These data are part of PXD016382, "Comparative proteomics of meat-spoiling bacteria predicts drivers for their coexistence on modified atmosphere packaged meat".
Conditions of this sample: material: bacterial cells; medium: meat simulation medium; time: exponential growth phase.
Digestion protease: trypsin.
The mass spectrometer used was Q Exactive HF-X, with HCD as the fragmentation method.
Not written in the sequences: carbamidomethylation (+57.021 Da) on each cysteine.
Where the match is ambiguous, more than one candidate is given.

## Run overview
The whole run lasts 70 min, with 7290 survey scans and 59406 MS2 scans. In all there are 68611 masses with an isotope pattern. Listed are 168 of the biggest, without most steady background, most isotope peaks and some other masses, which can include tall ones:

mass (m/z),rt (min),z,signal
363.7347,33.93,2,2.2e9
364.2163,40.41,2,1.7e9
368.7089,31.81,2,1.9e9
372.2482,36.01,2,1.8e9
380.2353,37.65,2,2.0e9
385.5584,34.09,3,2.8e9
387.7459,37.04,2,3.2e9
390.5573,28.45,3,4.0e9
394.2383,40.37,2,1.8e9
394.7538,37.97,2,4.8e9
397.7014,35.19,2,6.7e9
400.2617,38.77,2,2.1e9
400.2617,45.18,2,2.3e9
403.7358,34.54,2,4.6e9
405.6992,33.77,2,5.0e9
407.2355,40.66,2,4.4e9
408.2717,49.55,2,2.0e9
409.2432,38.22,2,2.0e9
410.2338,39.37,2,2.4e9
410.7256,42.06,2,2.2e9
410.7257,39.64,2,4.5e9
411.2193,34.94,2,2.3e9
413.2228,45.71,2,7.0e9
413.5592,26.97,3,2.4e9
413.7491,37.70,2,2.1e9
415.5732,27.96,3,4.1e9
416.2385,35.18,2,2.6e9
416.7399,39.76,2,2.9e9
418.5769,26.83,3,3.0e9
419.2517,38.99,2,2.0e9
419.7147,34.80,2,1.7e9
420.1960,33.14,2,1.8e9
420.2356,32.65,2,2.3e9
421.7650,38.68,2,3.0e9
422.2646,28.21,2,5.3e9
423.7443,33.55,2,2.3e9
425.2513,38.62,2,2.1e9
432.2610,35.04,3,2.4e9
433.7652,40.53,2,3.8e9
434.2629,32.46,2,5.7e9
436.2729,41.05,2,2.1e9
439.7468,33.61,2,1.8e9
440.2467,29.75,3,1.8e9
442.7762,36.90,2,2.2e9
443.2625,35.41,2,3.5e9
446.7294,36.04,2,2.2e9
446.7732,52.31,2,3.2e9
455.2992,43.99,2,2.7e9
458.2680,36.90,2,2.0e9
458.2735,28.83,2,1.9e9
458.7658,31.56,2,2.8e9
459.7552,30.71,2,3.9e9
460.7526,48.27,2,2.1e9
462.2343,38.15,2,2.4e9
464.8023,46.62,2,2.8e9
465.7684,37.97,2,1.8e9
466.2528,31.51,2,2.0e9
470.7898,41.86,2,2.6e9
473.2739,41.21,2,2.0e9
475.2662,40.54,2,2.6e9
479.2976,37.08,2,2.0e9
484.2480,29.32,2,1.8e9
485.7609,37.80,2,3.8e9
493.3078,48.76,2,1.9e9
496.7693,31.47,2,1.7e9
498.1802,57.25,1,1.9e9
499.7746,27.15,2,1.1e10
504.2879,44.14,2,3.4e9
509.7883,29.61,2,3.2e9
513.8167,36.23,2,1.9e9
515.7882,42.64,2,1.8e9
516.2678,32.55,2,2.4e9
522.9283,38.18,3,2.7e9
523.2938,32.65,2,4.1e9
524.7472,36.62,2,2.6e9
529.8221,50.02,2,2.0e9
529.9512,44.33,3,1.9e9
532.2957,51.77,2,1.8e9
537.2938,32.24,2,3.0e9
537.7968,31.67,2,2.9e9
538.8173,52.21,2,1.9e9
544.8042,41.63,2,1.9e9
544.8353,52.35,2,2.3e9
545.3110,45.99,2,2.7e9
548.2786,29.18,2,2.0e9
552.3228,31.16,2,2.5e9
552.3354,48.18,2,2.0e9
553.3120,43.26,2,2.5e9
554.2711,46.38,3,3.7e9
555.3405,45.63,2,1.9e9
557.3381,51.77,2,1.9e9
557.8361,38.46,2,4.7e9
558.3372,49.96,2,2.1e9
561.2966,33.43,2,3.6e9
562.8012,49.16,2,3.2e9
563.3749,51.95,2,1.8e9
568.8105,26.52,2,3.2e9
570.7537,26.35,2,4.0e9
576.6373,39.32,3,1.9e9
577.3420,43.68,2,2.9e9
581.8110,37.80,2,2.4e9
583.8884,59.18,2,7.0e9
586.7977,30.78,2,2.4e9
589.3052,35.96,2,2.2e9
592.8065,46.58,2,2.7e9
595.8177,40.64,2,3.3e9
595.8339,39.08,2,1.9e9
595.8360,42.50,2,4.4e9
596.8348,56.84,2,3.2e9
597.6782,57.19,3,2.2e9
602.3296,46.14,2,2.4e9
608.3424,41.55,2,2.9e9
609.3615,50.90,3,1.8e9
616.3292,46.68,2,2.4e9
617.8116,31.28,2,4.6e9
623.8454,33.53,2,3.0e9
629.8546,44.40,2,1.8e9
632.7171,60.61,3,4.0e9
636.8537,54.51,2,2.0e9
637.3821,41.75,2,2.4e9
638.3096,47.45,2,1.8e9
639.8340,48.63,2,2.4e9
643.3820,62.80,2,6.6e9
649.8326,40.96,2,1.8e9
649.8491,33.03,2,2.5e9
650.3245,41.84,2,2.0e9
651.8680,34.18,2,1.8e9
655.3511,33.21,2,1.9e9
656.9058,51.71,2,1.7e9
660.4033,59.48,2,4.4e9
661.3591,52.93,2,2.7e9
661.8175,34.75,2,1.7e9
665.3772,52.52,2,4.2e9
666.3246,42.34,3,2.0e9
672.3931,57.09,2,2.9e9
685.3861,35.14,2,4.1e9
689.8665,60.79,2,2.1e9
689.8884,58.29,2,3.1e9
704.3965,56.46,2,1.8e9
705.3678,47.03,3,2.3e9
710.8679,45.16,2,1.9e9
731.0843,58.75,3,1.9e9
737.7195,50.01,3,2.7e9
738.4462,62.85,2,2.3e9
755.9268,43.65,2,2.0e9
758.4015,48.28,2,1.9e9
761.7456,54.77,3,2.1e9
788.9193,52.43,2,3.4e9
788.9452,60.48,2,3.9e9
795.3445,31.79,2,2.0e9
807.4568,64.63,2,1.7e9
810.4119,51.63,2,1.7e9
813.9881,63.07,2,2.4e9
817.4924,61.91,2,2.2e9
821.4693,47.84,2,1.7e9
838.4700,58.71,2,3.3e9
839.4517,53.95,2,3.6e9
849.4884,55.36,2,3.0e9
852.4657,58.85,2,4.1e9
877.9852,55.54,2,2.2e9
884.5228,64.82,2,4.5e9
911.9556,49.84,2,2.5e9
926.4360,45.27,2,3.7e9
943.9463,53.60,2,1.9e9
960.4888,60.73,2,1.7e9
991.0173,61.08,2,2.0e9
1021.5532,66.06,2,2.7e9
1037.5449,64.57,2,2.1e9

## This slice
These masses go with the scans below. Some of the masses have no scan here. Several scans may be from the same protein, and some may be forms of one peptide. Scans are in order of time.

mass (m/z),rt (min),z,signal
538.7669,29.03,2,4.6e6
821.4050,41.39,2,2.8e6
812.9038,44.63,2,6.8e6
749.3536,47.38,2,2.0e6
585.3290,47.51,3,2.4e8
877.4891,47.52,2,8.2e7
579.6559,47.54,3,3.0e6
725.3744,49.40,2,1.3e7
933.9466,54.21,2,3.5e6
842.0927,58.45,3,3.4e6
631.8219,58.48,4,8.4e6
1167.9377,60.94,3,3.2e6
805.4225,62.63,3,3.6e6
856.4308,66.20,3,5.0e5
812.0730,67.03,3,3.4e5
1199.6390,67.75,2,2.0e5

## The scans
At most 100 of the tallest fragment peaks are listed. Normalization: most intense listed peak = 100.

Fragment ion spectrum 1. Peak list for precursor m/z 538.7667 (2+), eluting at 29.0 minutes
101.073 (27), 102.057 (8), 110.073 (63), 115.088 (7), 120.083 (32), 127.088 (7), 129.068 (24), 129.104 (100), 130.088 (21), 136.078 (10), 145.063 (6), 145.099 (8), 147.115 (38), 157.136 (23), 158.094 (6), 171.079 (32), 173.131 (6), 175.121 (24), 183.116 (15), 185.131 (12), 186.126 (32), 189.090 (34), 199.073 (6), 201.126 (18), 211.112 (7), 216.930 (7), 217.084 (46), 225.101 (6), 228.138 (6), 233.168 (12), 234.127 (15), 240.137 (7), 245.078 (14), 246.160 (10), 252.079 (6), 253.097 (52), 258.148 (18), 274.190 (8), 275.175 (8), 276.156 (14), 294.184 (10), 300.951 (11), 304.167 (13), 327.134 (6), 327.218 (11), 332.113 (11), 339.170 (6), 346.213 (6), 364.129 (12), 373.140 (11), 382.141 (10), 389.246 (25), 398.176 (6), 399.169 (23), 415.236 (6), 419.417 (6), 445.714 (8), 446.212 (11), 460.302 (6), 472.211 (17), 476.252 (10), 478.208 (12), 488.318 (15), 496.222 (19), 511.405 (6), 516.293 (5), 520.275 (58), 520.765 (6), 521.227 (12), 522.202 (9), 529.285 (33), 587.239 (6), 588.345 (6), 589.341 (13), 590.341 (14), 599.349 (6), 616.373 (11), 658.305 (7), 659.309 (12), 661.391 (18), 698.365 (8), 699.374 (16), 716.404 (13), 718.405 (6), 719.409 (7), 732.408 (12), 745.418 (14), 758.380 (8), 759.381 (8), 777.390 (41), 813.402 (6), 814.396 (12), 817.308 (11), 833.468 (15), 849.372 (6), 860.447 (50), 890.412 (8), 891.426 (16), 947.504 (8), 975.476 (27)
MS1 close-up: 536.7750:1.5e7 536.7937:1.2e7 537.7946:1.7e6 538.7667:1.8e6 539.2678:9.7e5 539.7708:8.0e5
Annotation: y1+ at 147.115, y2+ at 276.156, y3+ at 389.246, y4+ at 488.318, y5+ at 616.373, y6+ at 745.418, y7+ at 860.447, y8+ at 975.476, b2+ at 217.084, b3+ at 332.113, y1-H2O+ at 129.104, y1-NH3+ at 130.088, y2-H2O+ at 258.148, y5-NH3+ at 599.349, b2-H2O+ at 199.073, a2+ at 189.090, DEQ internal at 373.140, DEQV internal at 472.211, Q immonium at 101.073, E immonium at 102.057
Top candidate: TDDEQVIEK (99%)

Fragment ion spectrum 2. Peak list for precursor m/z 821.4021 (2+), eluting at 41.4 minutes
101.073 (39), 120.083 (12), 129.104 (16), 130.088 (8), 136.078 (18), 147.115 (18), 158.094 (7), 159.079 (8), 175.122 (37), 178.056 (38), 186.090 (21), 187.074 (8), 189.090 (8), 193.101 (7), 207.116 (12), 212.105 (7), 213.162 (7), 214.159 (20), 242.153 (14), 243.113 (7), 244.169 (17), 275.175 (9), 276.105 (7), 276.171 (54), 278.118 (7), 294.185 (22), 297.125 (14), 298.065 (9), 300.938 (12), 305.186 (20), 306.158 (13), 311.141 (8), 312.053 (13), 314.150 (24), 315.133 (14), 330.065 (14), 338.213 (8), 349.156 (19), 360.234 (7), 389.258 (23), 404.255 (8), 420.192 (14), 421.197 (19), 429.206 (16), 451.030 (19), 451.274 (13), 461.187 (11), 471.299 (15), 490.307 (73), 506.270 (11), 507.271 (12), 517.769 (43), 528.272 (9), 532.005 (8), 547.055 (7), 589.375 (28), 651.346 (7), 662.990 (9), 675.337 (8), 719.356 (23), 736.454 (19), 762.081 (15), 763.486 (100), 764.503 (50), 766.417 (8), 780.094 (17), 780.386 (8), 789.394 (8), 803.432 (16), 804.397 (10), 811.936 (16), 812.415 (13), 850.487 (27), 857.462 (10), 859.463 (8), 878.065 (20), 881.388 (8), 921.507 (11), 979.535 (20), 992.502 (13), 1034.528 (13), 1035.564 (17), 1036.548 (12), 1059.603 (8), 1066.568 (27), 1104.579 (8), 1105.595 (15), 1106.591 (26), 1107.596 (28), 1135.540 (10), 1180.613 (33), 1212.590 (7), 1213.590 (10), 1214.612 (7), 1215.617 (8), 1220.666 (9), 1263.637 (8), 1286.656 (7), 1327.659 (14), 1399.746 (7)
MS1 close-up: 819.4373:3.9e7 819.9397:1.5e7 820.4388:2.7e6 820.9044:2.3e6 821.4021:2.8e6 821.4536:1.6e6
Annotation: y1+ at 175.122, y2+ at 276.171, y3+ at 389.258, y4+ at 490.307, y5+ at 589.375, y6+ at 736.454, y7+ at 850.487, y8+ at 979.535, y9+ at 1066.568, y10+ at 1180.613, y11+ at 1327.659, b2+ at 186.090, b3+ at 314.150, b4+ at 461.187, y12-H2O++ at 719.356, b3-NH3+ at 297.125, a2+ at 158.094, Q immonium at 101.073, F immonium at 120.083
Top candidate: ANQM(ox)NSENFVTITR via the M+1 peak (99%)

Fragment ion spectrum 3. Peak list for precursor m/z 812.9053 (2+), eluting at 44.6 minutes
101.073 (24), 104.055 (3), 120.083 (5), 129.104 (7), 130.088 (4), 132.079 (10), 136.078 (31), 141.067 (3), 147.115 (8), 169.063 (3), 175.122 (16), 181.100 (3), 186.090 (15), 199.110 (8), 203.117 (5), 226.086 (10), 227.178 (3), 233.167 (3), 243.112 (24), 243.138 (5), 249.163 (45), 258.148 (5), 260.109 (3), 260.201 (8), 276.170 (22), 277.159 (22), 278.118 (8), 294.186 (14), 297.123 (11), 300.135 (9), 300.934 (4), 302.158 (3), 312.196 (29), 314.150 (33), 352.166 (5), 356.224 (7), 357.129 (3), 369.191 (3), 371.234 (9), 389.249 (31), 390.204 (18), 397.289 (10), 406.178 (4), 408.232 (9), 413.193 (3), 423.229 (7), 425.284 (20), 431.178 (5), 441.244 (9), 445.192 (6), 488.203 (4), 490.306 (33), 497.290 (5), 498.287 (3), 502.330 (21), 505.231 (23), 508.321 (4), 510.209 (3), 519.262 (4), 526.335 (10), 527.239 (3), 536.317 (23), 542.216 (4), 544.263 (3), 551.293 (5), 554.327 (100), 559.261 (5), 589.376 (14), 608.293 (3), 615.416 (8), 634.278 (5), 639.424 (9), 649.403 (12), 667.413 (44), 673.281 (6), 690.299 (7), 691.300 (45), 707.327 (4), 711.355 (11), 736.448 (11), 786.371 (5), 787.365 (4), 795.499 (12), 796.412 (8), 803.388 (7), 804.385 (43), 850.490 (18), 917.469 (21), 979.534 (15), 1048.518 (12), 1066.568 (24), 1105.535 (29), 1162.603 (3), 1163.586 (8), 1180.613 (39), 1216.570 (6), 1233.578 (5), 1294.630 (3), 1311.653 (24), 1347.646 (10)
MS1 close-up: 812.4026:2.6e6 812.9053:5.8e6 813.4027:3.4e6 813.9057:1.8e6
Annotation: y1+ at 175.122, y2+ at 276.170, y4+ at 490.306, y5+ at 589.376, y6+ at 736.448, y7+ at 850.490, y8+ at 979.534, y9+ at 1066.568, y10+ at 1180.613, y11+ at 1311.653, b2+ at 186.090, b3+ at 314.150, b4+ at 445.192, y10-H2O+ at 1162.603, y10-NH3+ at 1163.586, y11-NH3+ at 1294.630, y12-H2O++ at 711.355, b2-NH3+ at 169.063, b3-NH3+ at 297.123, b5-NH3+ at 542.216, parent-NH3++ at 804.385, Q immonium at 101.073, M immonium at 104.055, F immonium at 120.083
Top candidate: ANQMNSENFVTITR (99%)

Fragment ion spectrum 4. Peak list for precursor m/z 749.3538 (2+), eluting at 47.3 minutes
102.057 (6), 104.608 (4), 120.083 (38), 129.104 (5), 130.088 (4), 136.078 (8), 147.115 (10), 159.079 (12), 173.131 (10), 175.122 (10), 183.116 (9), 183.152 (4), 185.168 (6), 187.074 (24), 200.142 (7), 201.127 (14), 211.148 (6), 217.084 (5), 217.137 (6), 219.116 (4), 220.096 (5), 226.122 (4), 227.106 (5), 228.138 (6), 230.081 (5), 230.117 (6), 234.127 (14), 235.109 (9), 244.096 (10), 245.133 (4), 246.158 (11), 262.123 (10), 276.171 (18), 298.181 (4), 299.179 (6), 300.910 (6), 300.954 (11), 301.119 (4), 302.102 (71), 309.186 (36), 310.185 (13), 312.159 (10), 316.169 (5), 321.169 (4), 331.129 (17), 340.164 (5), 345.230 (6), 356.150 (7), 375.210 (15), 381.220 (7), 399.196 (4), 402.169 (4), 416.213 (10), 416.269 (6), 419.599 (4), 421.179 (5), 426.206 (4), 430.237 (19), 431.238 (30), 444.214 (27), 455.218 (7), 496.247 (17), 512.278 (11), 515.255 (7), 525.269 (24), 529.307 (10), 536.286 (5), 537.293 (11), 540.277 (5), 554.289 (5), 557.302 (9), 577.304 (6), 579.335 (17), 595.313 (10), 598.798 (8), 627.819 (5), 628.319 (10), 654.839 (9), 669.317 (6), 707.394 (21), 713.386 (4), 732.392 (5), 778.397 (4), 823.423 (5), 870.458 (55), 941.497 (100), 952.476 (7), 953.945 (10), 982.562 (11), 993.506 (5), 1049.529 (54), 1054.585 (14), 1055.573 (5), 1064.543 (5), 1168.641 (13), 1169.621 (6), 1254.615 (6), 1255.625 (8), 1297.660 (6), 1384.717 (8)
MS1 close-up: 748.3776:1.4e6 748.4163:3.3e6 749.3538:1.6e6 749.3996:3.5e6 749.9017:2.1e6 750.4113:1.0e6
Annotation: y1+ at 147.115, y3+ at 381.220, y4+ at 496.247, y5+ at 595.313, y7+ at 823.423, y8+ at 952.476, y9+ at 1049.529, y9++ at 525.269, y10++ at 598.798, b2+ at 187.074, b3+ at 302.102, y1-H2O+ at 129.104, y1-NH3+ at 130.088, a2+ at 159.079, PEE internal at 356.150, PEEV internal at 455.218, PEEVV internal at 554.289, PEEVVN(deam) internal at 669.317, E immonium at 102.057, F immonium at 120.083, Y immonium at 136.078
Top candidate: DADFPEEVVN(deam)AYK (99%)

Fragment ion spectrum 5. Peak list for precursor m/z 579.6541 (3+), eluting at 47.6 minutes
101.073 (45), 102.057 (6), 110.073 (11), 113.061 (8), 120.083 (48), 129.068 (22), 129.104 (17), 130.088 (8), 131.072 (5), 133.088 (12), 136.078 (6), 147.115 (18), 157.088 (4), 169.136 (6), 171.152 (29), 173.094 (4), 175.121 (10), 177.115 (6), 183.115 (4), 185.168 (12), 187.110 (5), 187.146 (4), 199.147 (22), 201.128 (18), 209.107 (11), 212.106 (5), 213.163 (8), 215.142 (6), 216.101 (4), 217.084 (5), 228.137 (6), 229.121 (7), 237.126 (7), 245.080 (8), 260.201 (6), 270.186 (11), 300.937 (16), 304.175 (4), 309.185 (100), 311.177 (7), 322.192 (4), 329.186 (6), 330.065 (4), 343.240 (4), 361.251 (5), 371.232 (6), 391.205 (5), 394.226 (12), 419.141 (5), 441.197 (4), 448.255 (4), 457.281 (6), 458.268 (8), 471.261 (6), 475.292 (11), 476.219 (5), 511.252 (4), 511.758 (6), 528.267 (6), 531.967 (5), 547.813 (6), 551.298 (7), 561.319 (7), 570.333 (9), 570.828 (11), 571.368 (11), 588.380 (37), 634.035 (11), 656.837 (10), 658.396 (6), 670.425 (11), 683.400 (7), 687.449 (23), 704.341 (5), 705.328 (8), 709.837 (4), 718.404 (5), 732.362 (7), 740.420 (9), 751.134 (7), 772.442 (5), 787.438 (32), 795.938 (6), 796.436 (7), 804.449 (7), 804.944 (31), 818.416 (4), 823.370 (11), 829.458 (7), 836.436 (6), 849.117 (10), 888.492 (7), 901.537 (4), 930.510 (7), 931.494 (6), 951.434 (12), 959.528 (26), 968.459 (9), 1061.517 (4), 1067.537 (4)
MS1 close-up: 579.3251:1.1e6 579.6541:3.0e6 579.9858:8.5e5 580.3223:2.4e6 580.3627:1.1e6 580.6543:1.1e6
Annotation: no assignments
Top candidate: unidentified

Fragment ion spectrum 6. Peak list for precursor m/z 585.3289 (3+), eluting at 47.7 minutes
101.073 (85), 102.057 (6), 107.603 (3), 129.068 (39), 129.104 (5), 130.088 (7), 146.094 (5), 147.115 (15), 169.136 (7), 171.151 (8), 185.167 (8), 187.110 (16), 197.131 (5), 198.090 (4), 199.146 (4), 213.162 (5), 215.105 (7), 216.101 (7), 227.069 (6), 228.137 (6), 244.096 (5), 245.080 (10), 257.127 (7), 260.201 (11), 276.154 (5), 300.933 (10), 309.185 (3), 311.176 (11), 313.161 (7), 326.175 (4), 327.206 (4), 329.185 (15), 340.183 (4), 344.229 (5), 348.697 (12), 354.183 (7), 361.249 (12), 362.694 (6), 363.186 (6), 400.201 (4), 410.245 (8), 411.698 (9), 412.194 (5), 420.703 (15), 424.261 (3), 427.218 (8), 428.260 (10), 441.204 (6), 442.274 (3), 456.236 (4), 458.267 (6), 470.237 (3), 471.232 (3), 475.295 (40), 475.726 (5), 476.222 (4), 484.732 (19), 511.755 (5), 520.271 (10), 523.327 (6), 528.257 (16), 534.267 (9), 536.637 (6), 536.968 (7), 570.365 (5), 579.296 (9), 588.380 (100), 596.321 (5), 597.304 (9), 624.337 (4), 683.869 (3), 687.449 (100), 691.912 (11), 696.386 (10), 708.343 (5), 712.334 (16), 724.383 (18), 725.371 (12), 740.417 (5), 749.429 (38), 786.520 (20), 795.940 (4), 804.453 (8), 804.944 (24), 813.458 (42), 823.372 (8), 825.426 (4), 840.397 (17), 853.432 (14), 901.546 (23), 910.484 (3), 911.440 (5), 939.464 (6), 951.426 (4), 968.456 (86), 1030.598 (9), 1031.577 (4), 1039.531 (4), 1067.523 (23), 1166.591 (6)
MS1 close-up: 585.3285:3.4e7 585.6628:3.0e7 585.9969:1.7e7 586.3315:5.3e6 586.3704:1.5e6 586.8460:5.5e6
Annotation: y1+ at 147.115, y2+ at 260.201, y3+ at 361.249, y4+ at 475.295, y5+ at 588.380, y6+ at 687.449, y6++ at 344.229, y7+ at 786.520, y8+ at 901.546, y9+ at 1030.598, y12++ at 691.912, y13++ at 749.429, y14++ at 813.458, b2+ at 129.068, b3+ at 257.127, b5+ at 528.257, b6++ at 313.161, b7+ at 724.383, b7++ at 362.694, b8+ at 853.432, b8++ at 427.218, b9+ at 968.456, b9++ at 484.732, b10+ at 1067.523, b10++ at 534.267, b11+ at 1166.591, y1-H2O+ at 129.104, y1-NH3+ at 130.088, y4-NH3+ at 458.267, y5-H2O+ at 570.365, y8-H2O++ at 442.274, y13-H2O++ at 740.417, y14-H2O++ at 804.453, y14-NH3++ at 804.944, b7-NH3++ at 354.183, b9-NH3+ at 951.426, b9-H2O++ at 475.726, b9-NH3++ at 476.222, a2+ at 101.073, a7+ at 696.386, a10+ at 1039.531, PV-CO internal at 169.136, VV-CO internal at 171.151, VI-CO internal at 185.167, DV-CO internal at 187.110, PV internal at 197.131, NT-H2O internal at 198.090, VV internal at 199.146, VI internal at 213.162, DV internal at 215.105, NT internal at 216.101, ED-H2O internal at 227.069, IN internal at 228.137, QD internal at 244.096, ED internal at 245.080, INT-H2O internal at 311.176, PVE internal at 326.175, VIN internal at 327.206, INT internal at 329.185, QDR internal at 400.201, PVED internal at 441.204, E immonium at 102.057
Top candidate: GAQDRPVEDVVINTIK (99%)

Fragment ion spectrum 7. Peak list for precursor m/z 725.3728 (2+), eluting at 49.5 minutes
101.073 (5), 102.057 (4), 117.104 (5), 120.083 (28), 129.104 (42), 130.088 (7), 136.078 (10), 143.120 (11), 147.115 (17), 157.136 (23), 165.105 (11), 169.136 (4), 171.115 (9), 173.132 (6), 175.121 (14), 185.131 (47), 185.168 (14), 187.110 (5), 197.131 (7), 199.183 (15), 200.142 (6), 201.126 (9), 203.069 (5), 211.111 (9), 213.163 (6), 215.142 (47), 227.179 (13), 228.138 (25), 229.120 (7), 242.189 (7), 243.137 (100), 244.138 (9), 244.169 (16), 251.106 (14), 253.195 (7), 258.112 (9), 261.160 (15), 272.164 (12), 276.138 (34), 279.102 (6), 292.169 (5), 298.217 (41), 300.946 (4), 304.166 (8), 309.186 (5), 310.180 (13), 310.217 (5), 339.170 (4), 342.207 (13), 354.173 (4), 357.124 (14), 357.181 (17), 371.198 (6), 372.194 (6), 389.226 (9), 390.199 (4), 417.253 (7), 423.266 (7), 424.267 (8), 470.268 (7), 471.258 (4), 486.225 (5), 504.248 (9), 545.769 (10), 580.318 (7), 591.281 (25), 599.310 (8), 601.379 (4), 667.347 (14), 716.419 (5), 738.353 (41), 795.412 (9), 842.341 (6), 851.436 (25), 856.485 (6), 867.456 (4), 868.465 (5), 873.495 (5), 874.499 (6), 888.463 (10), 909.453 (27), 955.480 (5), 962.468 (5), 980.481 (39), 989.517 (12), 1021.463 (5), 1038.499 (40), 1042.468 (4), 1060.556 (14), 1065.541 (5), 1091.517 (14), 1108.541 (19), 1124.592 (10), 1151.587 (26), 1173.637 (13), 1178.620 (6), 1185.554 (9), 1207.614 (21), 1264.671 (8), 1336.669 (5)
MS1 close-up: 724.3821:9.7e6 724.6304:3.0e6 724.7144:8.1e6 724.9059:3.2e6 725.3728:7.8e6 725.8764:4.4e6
Annotation: y1+ at 147.115, y2+ at 261.160, y3+ at 390.199, y4+ at 504.248, y5+ at 591.281, y6+ at 738.353, y7+ at 851.436, y8+ at 980.481, y9+ at 1108.541, y10+ at 1207.614, b2+ at 243.137, b3+ at 342.207, b4+ at 470.268, b5+ at 599.310, b9+ at 1060.556, y1-H2O+ at 129.104, y1-NH3+ at 130.088, y3-H2O+ at 372.194, y8-H2O+ at 962.468, y9-NH3+ at 1091.517, y9-H2O++ at 545.769, a2+ at 215.142, EVQ-H2O internal at 339.170, EVQ internal at 357.181, QEI internal at 371.198, EVQE internal at 486.225, Q immonium at 101.073, E immonium at 102.057, F immonium at 120.083
Top candidate: IEVQEIFSNENK (99%)
Probable co-eluting peptide: KYPVLNASIDDSSDEIIYK, 3+, precursor 724.05. Ions: b2+ at 292.169, y2+ at 310.180, b3+ at 389.226, y3+ at 423.266, b5+ at 601.379, y7+ at 867.456, b8+ at 873.495

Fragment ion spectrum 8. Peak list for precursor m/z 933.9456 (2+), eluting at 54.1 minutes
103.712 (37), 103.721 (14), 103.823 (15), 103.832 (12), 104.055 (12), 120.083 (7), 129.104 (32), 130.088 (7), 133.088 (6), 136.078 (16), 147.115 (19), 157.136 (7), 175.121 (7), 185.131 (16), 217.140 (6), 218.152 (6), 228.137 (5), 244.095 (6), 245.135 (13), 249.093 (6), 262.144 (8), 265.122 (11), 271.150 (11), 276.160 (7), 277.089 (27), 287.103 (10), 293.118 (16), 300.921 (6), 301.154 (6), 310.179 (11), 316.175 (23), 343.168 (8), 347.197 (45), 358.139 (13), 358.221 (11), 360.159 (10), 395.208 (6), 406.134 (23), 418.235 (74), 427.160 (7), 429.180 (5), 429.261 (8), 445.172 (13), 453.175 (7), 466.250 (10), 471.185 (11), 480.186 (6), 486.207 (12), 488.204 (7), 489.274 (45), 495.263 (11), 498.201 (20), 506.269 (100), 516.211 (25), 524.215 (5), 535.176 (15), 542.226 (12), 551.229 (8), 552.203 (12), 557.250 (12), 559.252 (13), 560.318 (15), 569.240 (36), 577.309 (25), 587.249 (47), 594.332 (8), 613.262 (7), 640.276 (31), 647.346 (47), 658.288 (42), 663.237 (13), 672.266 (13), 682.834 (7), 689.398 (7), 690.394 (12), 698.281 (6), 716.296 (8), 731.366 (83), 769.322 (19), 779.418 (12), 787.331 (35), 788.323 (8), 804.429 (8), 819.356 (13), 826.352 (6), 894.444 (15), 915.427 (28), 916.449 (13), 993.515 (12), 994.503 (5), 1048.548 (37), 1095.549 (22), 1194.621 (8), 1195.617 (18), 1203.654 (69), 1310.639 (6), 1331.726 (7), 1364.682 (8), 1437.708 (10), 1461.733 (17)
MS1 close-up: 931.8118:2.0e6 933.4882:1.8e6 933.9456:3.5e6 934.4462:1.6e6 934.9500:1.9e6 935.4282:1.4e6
Annotation: y1+ at 147.115, y2+ at 310.179, y4+ at 495.263, y5+ at 594.332, y9+ at 1048.548, y10+ at 1195.617, y11+ at 1310.639, b4+ at 486.207, b5+ at 557.250, b6+ at 672.266, y1-H2O+ at 129.104, y1-NH3+ at 130.088, y5-NH3+ at 577.309, y7-H2O+ at 804.429, y12-NH3++ at 682.834, M immonium at 104.055, F immonium at 120.083, Y immonium at 136.078
Top candidate: (pyro)-QMKDADFPEEVVNAYK (90%)

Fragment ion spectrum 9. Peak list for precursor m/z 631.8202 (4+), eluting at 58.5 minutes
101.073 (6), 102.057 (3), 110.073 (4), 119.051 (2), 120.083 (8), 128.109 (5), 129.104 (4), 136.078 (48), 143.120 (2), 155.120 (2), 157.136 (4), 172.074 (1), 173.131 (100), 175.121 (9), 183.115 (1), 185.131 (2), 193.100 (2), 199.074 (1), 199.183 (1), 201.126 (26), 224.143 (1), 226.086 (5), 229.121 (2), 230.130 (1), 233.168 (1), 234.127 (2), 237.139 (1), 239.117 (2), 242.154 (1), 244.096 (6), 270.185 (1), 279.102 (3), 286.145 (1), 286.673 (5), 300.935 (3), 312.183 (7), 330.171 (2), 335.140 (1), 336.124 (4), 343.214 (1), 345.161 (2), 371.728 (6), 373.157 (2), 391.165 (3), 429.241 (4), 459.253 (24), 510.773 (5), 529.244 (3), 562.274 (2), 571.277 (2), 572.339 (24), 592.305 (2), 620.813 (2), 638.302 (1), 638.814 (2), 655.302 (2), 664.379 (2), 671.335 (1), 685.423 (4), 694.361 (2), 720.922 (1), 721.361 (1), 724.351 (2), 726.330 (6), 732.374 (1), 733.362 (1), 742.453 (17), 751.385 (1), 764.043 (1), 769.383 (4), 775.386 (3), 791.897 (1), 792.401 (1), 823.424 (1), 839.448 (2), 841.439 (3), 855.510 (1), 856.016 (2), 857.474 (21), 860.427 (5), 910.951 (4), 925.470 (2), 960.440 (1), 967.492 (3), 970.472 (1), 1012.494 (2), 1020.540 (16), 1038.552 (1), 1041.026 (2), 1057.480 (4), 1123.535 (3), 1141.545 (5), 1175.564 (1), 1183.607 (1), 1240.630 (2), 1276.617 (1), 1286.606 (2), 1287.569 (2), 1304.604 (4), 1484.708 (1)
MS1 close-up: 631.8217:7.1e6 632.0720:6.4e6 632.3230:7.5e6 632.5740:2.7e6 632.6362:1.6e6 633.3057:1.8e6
Annotation: y1+ at 175.121, y2+ at 312.183, y3+ at 459.253, y3++ at 230.130, y4+ at 572.339, y4++ at 286.673, y5+ at 685.423, y5++ at 343.214, y6+ at 742.453, y6++ at 371.728, y7+ at 857.474, y7++ at 429.241, y8+ at 1020.540, y8++ at 510.773, y9+ at 1183.607, y9++ at 592.305, y10+ at 1240.630, y10++ at 620.813, y13++ at 791.897, y14++ at 860.427, y15++ at 910.951, y16++ at 967.492, y17++ at 1041.026, y17+++ at 694.361, y18+++ at 732.374, y19+++ at 775.386, b2+ at 201.126, b3+ at 330.171, b12++ at 671.335, y12-H2O++ at 733.362, b2-H2O+ at 183.115, a2+ at 173.131, NG internal at 172.074, EN-H2O internal at 226.086, VE internal at 229.121, HV internal at 237.139, TH internal at 239.117, EN internal at 244.096, YD internal at 279.102, DGL internal at 286.145, NGY internal at 335.140, YDG internal at 336.124, ENF-H2O internal at 373.157, ENF internal at 391.165, E immonium at 102.057, H immonium at 110.073, F immonium at 120.083, Y immonium at 136.078, y13++ iso1 at 792.401
Top candidate: TVENFLTHVENGYYDGLIFHR (99%)

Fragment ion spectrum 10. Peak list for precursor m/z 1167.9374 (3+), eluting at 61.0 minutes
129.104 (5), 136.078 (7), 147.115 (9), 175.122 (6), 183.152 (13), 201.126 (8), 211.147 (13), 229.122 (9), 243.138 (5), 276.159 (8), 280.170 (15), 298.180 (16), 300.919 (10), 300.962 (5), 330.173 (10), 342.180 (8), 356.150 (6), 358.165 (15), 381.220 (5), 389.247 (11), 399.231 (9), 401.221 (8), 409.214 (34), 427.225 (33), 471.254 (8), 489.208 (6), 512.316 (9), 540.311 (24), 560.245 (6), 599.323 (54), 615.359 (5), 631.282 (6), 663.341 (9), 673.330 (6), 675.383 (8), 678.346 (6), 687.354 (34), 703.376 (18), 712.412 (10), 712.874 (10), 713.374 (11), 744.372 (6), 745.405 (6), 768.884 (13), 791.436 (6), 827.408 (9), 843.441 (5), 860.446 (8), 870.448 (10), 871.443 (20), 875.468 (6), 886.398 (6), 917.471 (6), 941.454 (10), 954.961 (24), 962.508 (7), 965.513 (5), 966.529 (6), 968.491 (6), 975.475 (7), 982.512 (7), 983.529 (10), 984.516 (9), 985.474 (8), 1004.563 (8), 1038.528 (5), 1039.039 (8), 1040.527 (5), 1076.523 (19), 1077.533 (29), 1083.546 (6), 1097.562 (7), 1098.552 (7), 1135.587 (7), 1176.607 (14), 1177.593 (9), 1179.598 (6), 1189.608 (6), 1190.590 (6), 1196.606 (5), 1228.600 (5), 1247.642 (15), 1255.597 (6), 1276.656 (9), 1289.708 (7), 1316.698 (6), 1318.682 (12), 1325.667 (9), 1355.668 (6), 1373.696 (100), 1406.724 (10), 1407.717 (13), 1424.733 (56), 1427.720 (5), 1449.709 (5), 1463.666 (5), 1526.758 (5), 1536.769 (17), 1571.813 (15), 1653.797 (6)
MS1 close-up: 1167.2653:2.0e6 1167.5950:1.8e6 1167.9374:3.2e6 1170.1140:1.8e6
Annotation: y1+ at 147.115, y2+ at 276.159, y3+ at 389.247, y7+ at 860.446, y8+ at 975.475, y9+ at 1076.523, y10+ at 1189.608, y11+ at 1276.656, y12+ at 1373.696, y12++ at 687.354, y13+ at 1536.769, y13++ at 768.884, y18++ at 1038.528, b2+ at 229.122, b7+ at 870.448, b8+ at 983.529, b9+ at 1097.562, b11+ at 1325.667, b11++ at 663.341, b12+ at 1424.733, b12++ at 712.874, b17++ at 982.512, y1-H2O+ at 129.104, y12-H2O+ at 1355.668, y12-H2O++ at 678.346, b8-H2O+ at 965.513, b12-H2O+ at 1406.724, b12-NH3+ at 1407.717, b16-NH3++ at 917.471, a2+ at 201.126, PLS-H2O internal at 280.170, PLS internal at 298.180, LSE internal at 330.173, LNN internal at 342.180, PSLT internal at 399.231, PLSE internal at 427.225, PLSEL internal at 540.311, PLSELY internal at 703.376, Y immonium at 136.078, b12++ iso1 at 713.374, y9+ iso1 at 1077.533
Top candidate: EVLDYHLLNNNVPLSELYPSLTDDEQVIEK via the M+2 peak (99%)

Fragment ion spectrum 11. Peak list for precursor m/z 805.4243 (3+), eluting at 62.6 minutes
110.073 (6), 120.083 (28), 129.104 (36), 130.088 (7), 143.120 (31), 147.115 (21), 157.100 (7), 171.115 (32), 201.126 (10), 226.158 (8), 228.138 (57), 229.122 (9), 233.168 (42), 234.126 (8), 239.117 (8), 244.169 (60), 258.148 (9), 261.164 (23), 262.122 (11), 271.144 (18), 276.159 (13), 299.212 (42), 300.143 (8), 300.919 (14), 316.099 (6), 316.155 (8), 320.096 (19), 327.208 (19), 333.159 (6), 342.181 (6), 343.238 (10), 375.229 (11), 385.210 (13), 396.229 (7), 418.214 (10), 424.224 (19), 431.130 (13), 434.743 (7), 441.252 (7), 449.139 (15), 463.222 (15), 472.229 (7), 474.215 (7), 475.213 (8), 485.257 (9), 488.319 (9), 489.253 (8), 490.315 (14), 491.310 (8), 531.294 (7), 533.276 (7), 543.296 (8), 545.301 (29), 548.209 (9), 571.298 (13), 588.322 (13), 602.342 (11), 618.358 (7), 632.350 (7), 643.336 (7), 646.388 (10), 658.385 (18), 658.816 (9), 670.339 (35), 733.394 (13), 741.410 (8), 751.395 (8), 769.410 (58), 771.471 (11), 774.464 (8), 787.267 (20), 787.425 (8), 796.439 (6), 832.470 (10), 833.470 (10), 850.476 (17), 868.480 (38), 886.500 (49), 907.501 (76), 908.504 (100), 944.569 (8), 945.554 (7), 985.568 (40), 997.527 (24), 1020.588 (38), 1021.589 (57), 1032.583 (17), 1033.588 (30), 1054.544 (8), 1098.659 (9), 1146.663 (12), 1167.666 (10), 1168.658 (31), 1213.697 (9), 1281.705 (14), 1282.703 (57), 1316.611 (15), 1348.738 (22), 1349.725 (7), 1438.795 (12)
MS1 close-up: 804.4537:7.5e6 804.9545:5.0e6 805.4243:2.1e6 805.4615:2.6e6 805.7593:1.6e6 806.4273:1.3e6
Annotation: y1+ at 147.115, y2+ at 244.169, y3+ at 343.238, y5+ at 545.301, y6+ at 658.385, y7+ at 771.471, y8+ at 886.500, y9+ at 985.568, y10+ at 1098.659, b2+ at 239.117, b4+ at 485.257, b6+ at 670.339, b7+ at 769.410, b7++ at 385.210, b8+ at 868.480, b8++ at 434.743, b9+ at 997.527, b10+ at 1054.544, b12+ at 1316.611, y1-H2O+ at 129.104, y1-NH3+ at 130.088, y2-H2O+ at 226.158, b4-H2O++ at 234.126, b7-H2O+ at 751.395, b8-H2O+ at 850.476, a7+ at 741.410, ISD internal at 316.155, GM(ox)D internal at 320.096, FGQ internal at 333.159, EGM(ox)D internal at 449.139, H immonium at 110.073, F immonium at 120.083
Top candidate: HTVFGQVVEGM(ox)DLVDLISDVPK (99%)
Probable co-eluting peptide: AVGVNFIGGFSALVEK, 2+, precursor 804.46. Ions: b2+ at 171.115, b3+ at 228.138, y2+ at 276.159, b4+ at 327.208, y3+ at 375.229, b5+ at 441.252, b6+ at 588.322, y6+ at 646.388, y9+ at 907.501, y10+ at 1020.588, y12+ at 1281.705

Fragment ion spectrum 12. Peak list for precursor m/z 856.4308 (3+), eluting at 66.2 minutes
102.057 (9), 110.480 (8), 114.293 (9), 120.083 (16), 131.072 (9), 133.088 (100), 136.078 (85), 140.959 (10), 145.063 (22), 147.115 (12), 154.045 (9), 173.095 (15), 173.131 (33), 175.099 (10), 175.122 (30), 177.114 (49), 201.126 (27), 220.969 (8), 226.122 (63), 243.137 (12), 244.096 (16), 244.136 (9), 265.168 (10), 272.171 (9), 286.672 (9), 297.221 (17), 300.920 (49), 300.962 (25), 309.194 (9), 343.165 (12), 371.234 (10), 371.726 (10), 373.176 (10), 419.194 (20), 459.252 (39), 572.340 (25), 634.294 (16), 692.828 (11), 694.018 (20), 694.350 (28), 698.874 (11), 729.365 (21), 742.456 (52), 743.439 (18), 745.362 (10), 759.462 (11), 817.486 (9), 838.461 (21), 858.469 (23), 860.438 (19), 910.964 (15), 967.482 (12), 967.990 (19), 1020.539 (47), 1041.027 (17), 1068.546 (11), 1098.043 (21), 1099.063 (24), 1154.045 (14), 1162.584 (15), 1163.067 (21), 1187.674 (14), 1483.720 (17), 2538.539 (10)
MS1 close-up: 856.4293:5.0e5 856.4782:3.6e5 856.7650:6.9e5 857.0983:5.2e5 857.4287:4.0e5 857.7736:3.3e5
Relative to scan 9, this peptide measures about 43.02 Da heavier. Shared peaks include that scan's y4++, y6+, y6++, y8+, y14++, y15++, y16++ and y17++. Moved by the same mass, divided by the ion's charge: that scan's b12++ to 692.828.
Annotation: y1+ at 175.122, y3+ at 459.252, y4+ at 572.340, y4++ at 286.672, y6+ at 742.456, y6++ at 371.726, y8+ at 1020.539, y12+ at 1483.720, y14++ at 860.438, y15++ at 910.964, y16++ at 967.482, y17++ at 1041.027, y18++ at 1098.043, y19++ at 1162.584, b1+ at 145.063, b2+ at 244.136, b3+ at 373.176, b5+ at 634.294, b12++ at 692.828, y19-NH3++ at 1154.045, b2-H2O+ at 226.122, b6-H2O+ at 729.365, VEN internal at 343.165, E immonium at 102.057, F immonium at 120.083, Y immonium at 136.078, y16++ iso1 at 967.990
Top candidate: (carb)-TVENFLTHVENGYYDGLIFHR (85%)

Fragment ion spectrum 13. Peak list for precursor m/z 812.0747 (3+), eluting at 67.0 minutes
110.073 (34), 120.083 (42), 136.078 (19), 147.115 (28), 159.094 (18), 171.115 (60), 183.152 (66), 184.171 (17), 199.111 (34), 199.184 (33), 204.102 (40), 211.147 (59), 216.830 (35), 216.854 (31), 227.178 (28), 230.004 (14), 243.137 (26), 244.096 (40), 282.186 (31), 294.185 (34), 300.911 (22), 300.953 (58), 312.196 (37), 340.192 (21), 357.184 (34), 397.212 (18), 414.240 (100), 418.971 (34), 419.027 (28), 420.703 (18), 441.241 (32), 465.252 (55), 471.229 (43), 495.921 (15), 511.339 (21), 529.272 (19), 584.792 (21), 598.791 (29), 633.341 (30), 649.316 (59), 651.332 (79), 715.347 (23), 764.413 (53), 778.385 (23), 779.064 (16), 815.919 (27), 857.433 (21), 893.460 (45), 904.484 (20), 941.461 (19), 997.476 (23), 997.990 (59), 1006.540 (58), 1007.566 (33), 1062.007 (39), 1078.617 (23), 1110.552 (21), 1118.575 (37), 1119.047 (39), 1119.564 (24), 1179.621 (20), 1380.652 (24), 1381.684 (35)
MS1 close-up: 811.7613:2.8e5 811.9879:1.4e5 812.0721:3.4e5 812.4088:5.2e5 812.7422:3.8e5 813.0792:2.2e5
Annotation: y1+ at 147.115, y2+ at 294.185, y4+ at 465.252, y5+ at 651.332, y6+ at 764.413, y7+ at 893.460, y8+ at 1006.540, y13++ at 815.919, y16++ at 997.476, y17++ at 1062.007, b2+ at 199.111, b3+ at 312.196, b4+ at 441.241, b8+ at 941.461, b8++ at 471.229, b10++ at 584.792, b11++ at 649.316, y9-H2O+ at 1119.564, a2+ at 171.115, PL-CO internal at 183.152, PL internal at 211.147, LE internal at 243.137, NE internal at 244.096, PLE internal at 340.192, INE internal at 357.184, H immonium at 110.073, F immonium at 120.083, Y immonium at 136.078, W immonium at 159.094
Top candidate: TPLEYAEHINEMLEIWGNFK (99%)

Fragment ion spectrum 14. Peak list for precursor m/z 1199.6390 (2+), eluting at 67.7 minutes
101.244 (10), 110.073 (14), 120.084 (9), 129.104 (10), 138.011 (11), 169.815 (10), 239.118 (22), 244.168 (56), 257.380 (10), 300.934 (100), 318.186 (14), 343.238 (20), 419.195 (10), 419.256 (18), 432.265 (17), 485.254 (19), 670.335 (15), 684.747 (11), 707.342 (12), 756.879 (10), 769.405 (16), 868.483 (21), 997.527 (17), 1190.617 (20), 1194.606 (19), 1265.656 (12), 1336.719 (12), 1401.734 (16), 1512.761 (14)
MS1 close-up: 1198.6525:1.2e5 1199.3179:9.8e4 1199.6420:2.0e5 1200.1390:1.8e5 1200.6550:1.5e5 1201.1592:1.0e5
Against scan 11, the neutral mass is about 15.99 Da lighter. Recurring here: scan 11's b2+, b4+, b6+, b7+, b8+, b9+, y2+ and y3+.
Annotation: y2+ at 244.168, y3+ at 343.238, y13+ at 1401.734, b2+ at 239.118, b4+ at 485.254, b6+ at 670.335, b7+ at 769.405, b8+ at 868.483, b9+ at 997.527, b13++ at 707.342, b14+ at 1512.761, b14++ at 756.879, y1-H2O+ at 129.104, parent-H2O++ at 1190.617, H immonium at 110.073, F immonium at 120.084
Top candidate: HTVFGQVVEGMDLVDLISDVPK (90%)

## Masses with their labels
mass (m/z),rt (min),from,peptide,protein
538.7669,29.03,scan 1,TDDEQVIEK,Polyketide cyclase (A0A291BWF3)
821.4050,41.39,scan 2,ANQM(ox)NSENFVTITR via the M+1 peak,Polyketide cyclase (A0A291BWF3)
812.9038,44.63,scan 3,ANQMNSENFVTITR,Polyketide cyclase (A0A291BWF3)
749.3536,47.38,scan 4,DADFPEEVVN(deam)AYK,Peptidyl-prolyl cis-trans isomerase (A0A1D2LSK3)
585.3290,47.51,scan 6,GAQDRPVEDVVINTIK,Peptidyl-prolyl cis-trans isomerase (A0A1D2LSK3)
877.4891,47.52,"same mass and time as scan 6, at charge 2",GAQDRPVEDVVINTIK,Peptidyl-prolyl cis-trans isomerase (A0A1D2LSK3)
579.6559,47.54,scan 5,no label,-
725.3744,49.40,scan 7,IEVQEIFSNENK,Polyketide cyclase (A0A291BWF3)
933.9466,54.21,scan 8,(pyro)-QMKDADFPEEVVNAYK,Peptidyl-prolyl cis-trans isomerase (A0A1D2LSK3)
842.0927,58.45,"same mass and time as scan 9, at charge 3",TVENFLTHVENGYYDGLIFHR,Peptidyl-prolyl cis-trans isomerase (A0A1D2LSK3)
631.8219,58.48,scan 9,TVENFLTHVENGYYDGLIFHR,Peptidyl-prolyl cis-trans isomerase (A0A1D2LSK3)
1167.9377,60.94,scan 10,EVLDYHLLNNNVPLSELYPSLTDDEQVIEK via the M+2 peak,Polyketide cyclase (A0A291BWF3)
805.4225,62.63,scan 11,HTVFGQVVEGM(ox)DLVDLISDVPK,Peptidyl-prolyl cis-trans isomerase (A0A1D2LSK3)
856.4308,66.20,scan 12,(carb)-TVENFLTHVENGYYDGLIFHR,Peptidyl-prolyl cis-trans isomerase (A0A1D2LSK3)
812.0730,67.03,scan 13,TPLEYAEHINEMLEIWGNFK,Polyketide cyclase (A0A291BWF3)
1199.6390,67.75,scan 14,HTVFGQVVEGMDLVDLISDVPK,Peptidyl-prolyl cis-trans isomerase (A0A1D2LSK3)

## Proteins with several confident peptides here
- Scans 1, 2, 3, 7, 10 and 13: 5 peptides of Polyketide cyclase (CNY62_03600, A0A291BWF3). These scans cover residues 7-36 and 60-105 of its 166 residues.
- Scans 4, 6, 8, 9, 11, 12 and 14: 5 peptides of Peptidyl-prolyl cis-trans isomerase (BTBSAS_220004, A0A1D2LSK3). These scans cover residues 38-58, 129-144 and 156-193 of its 196 residues.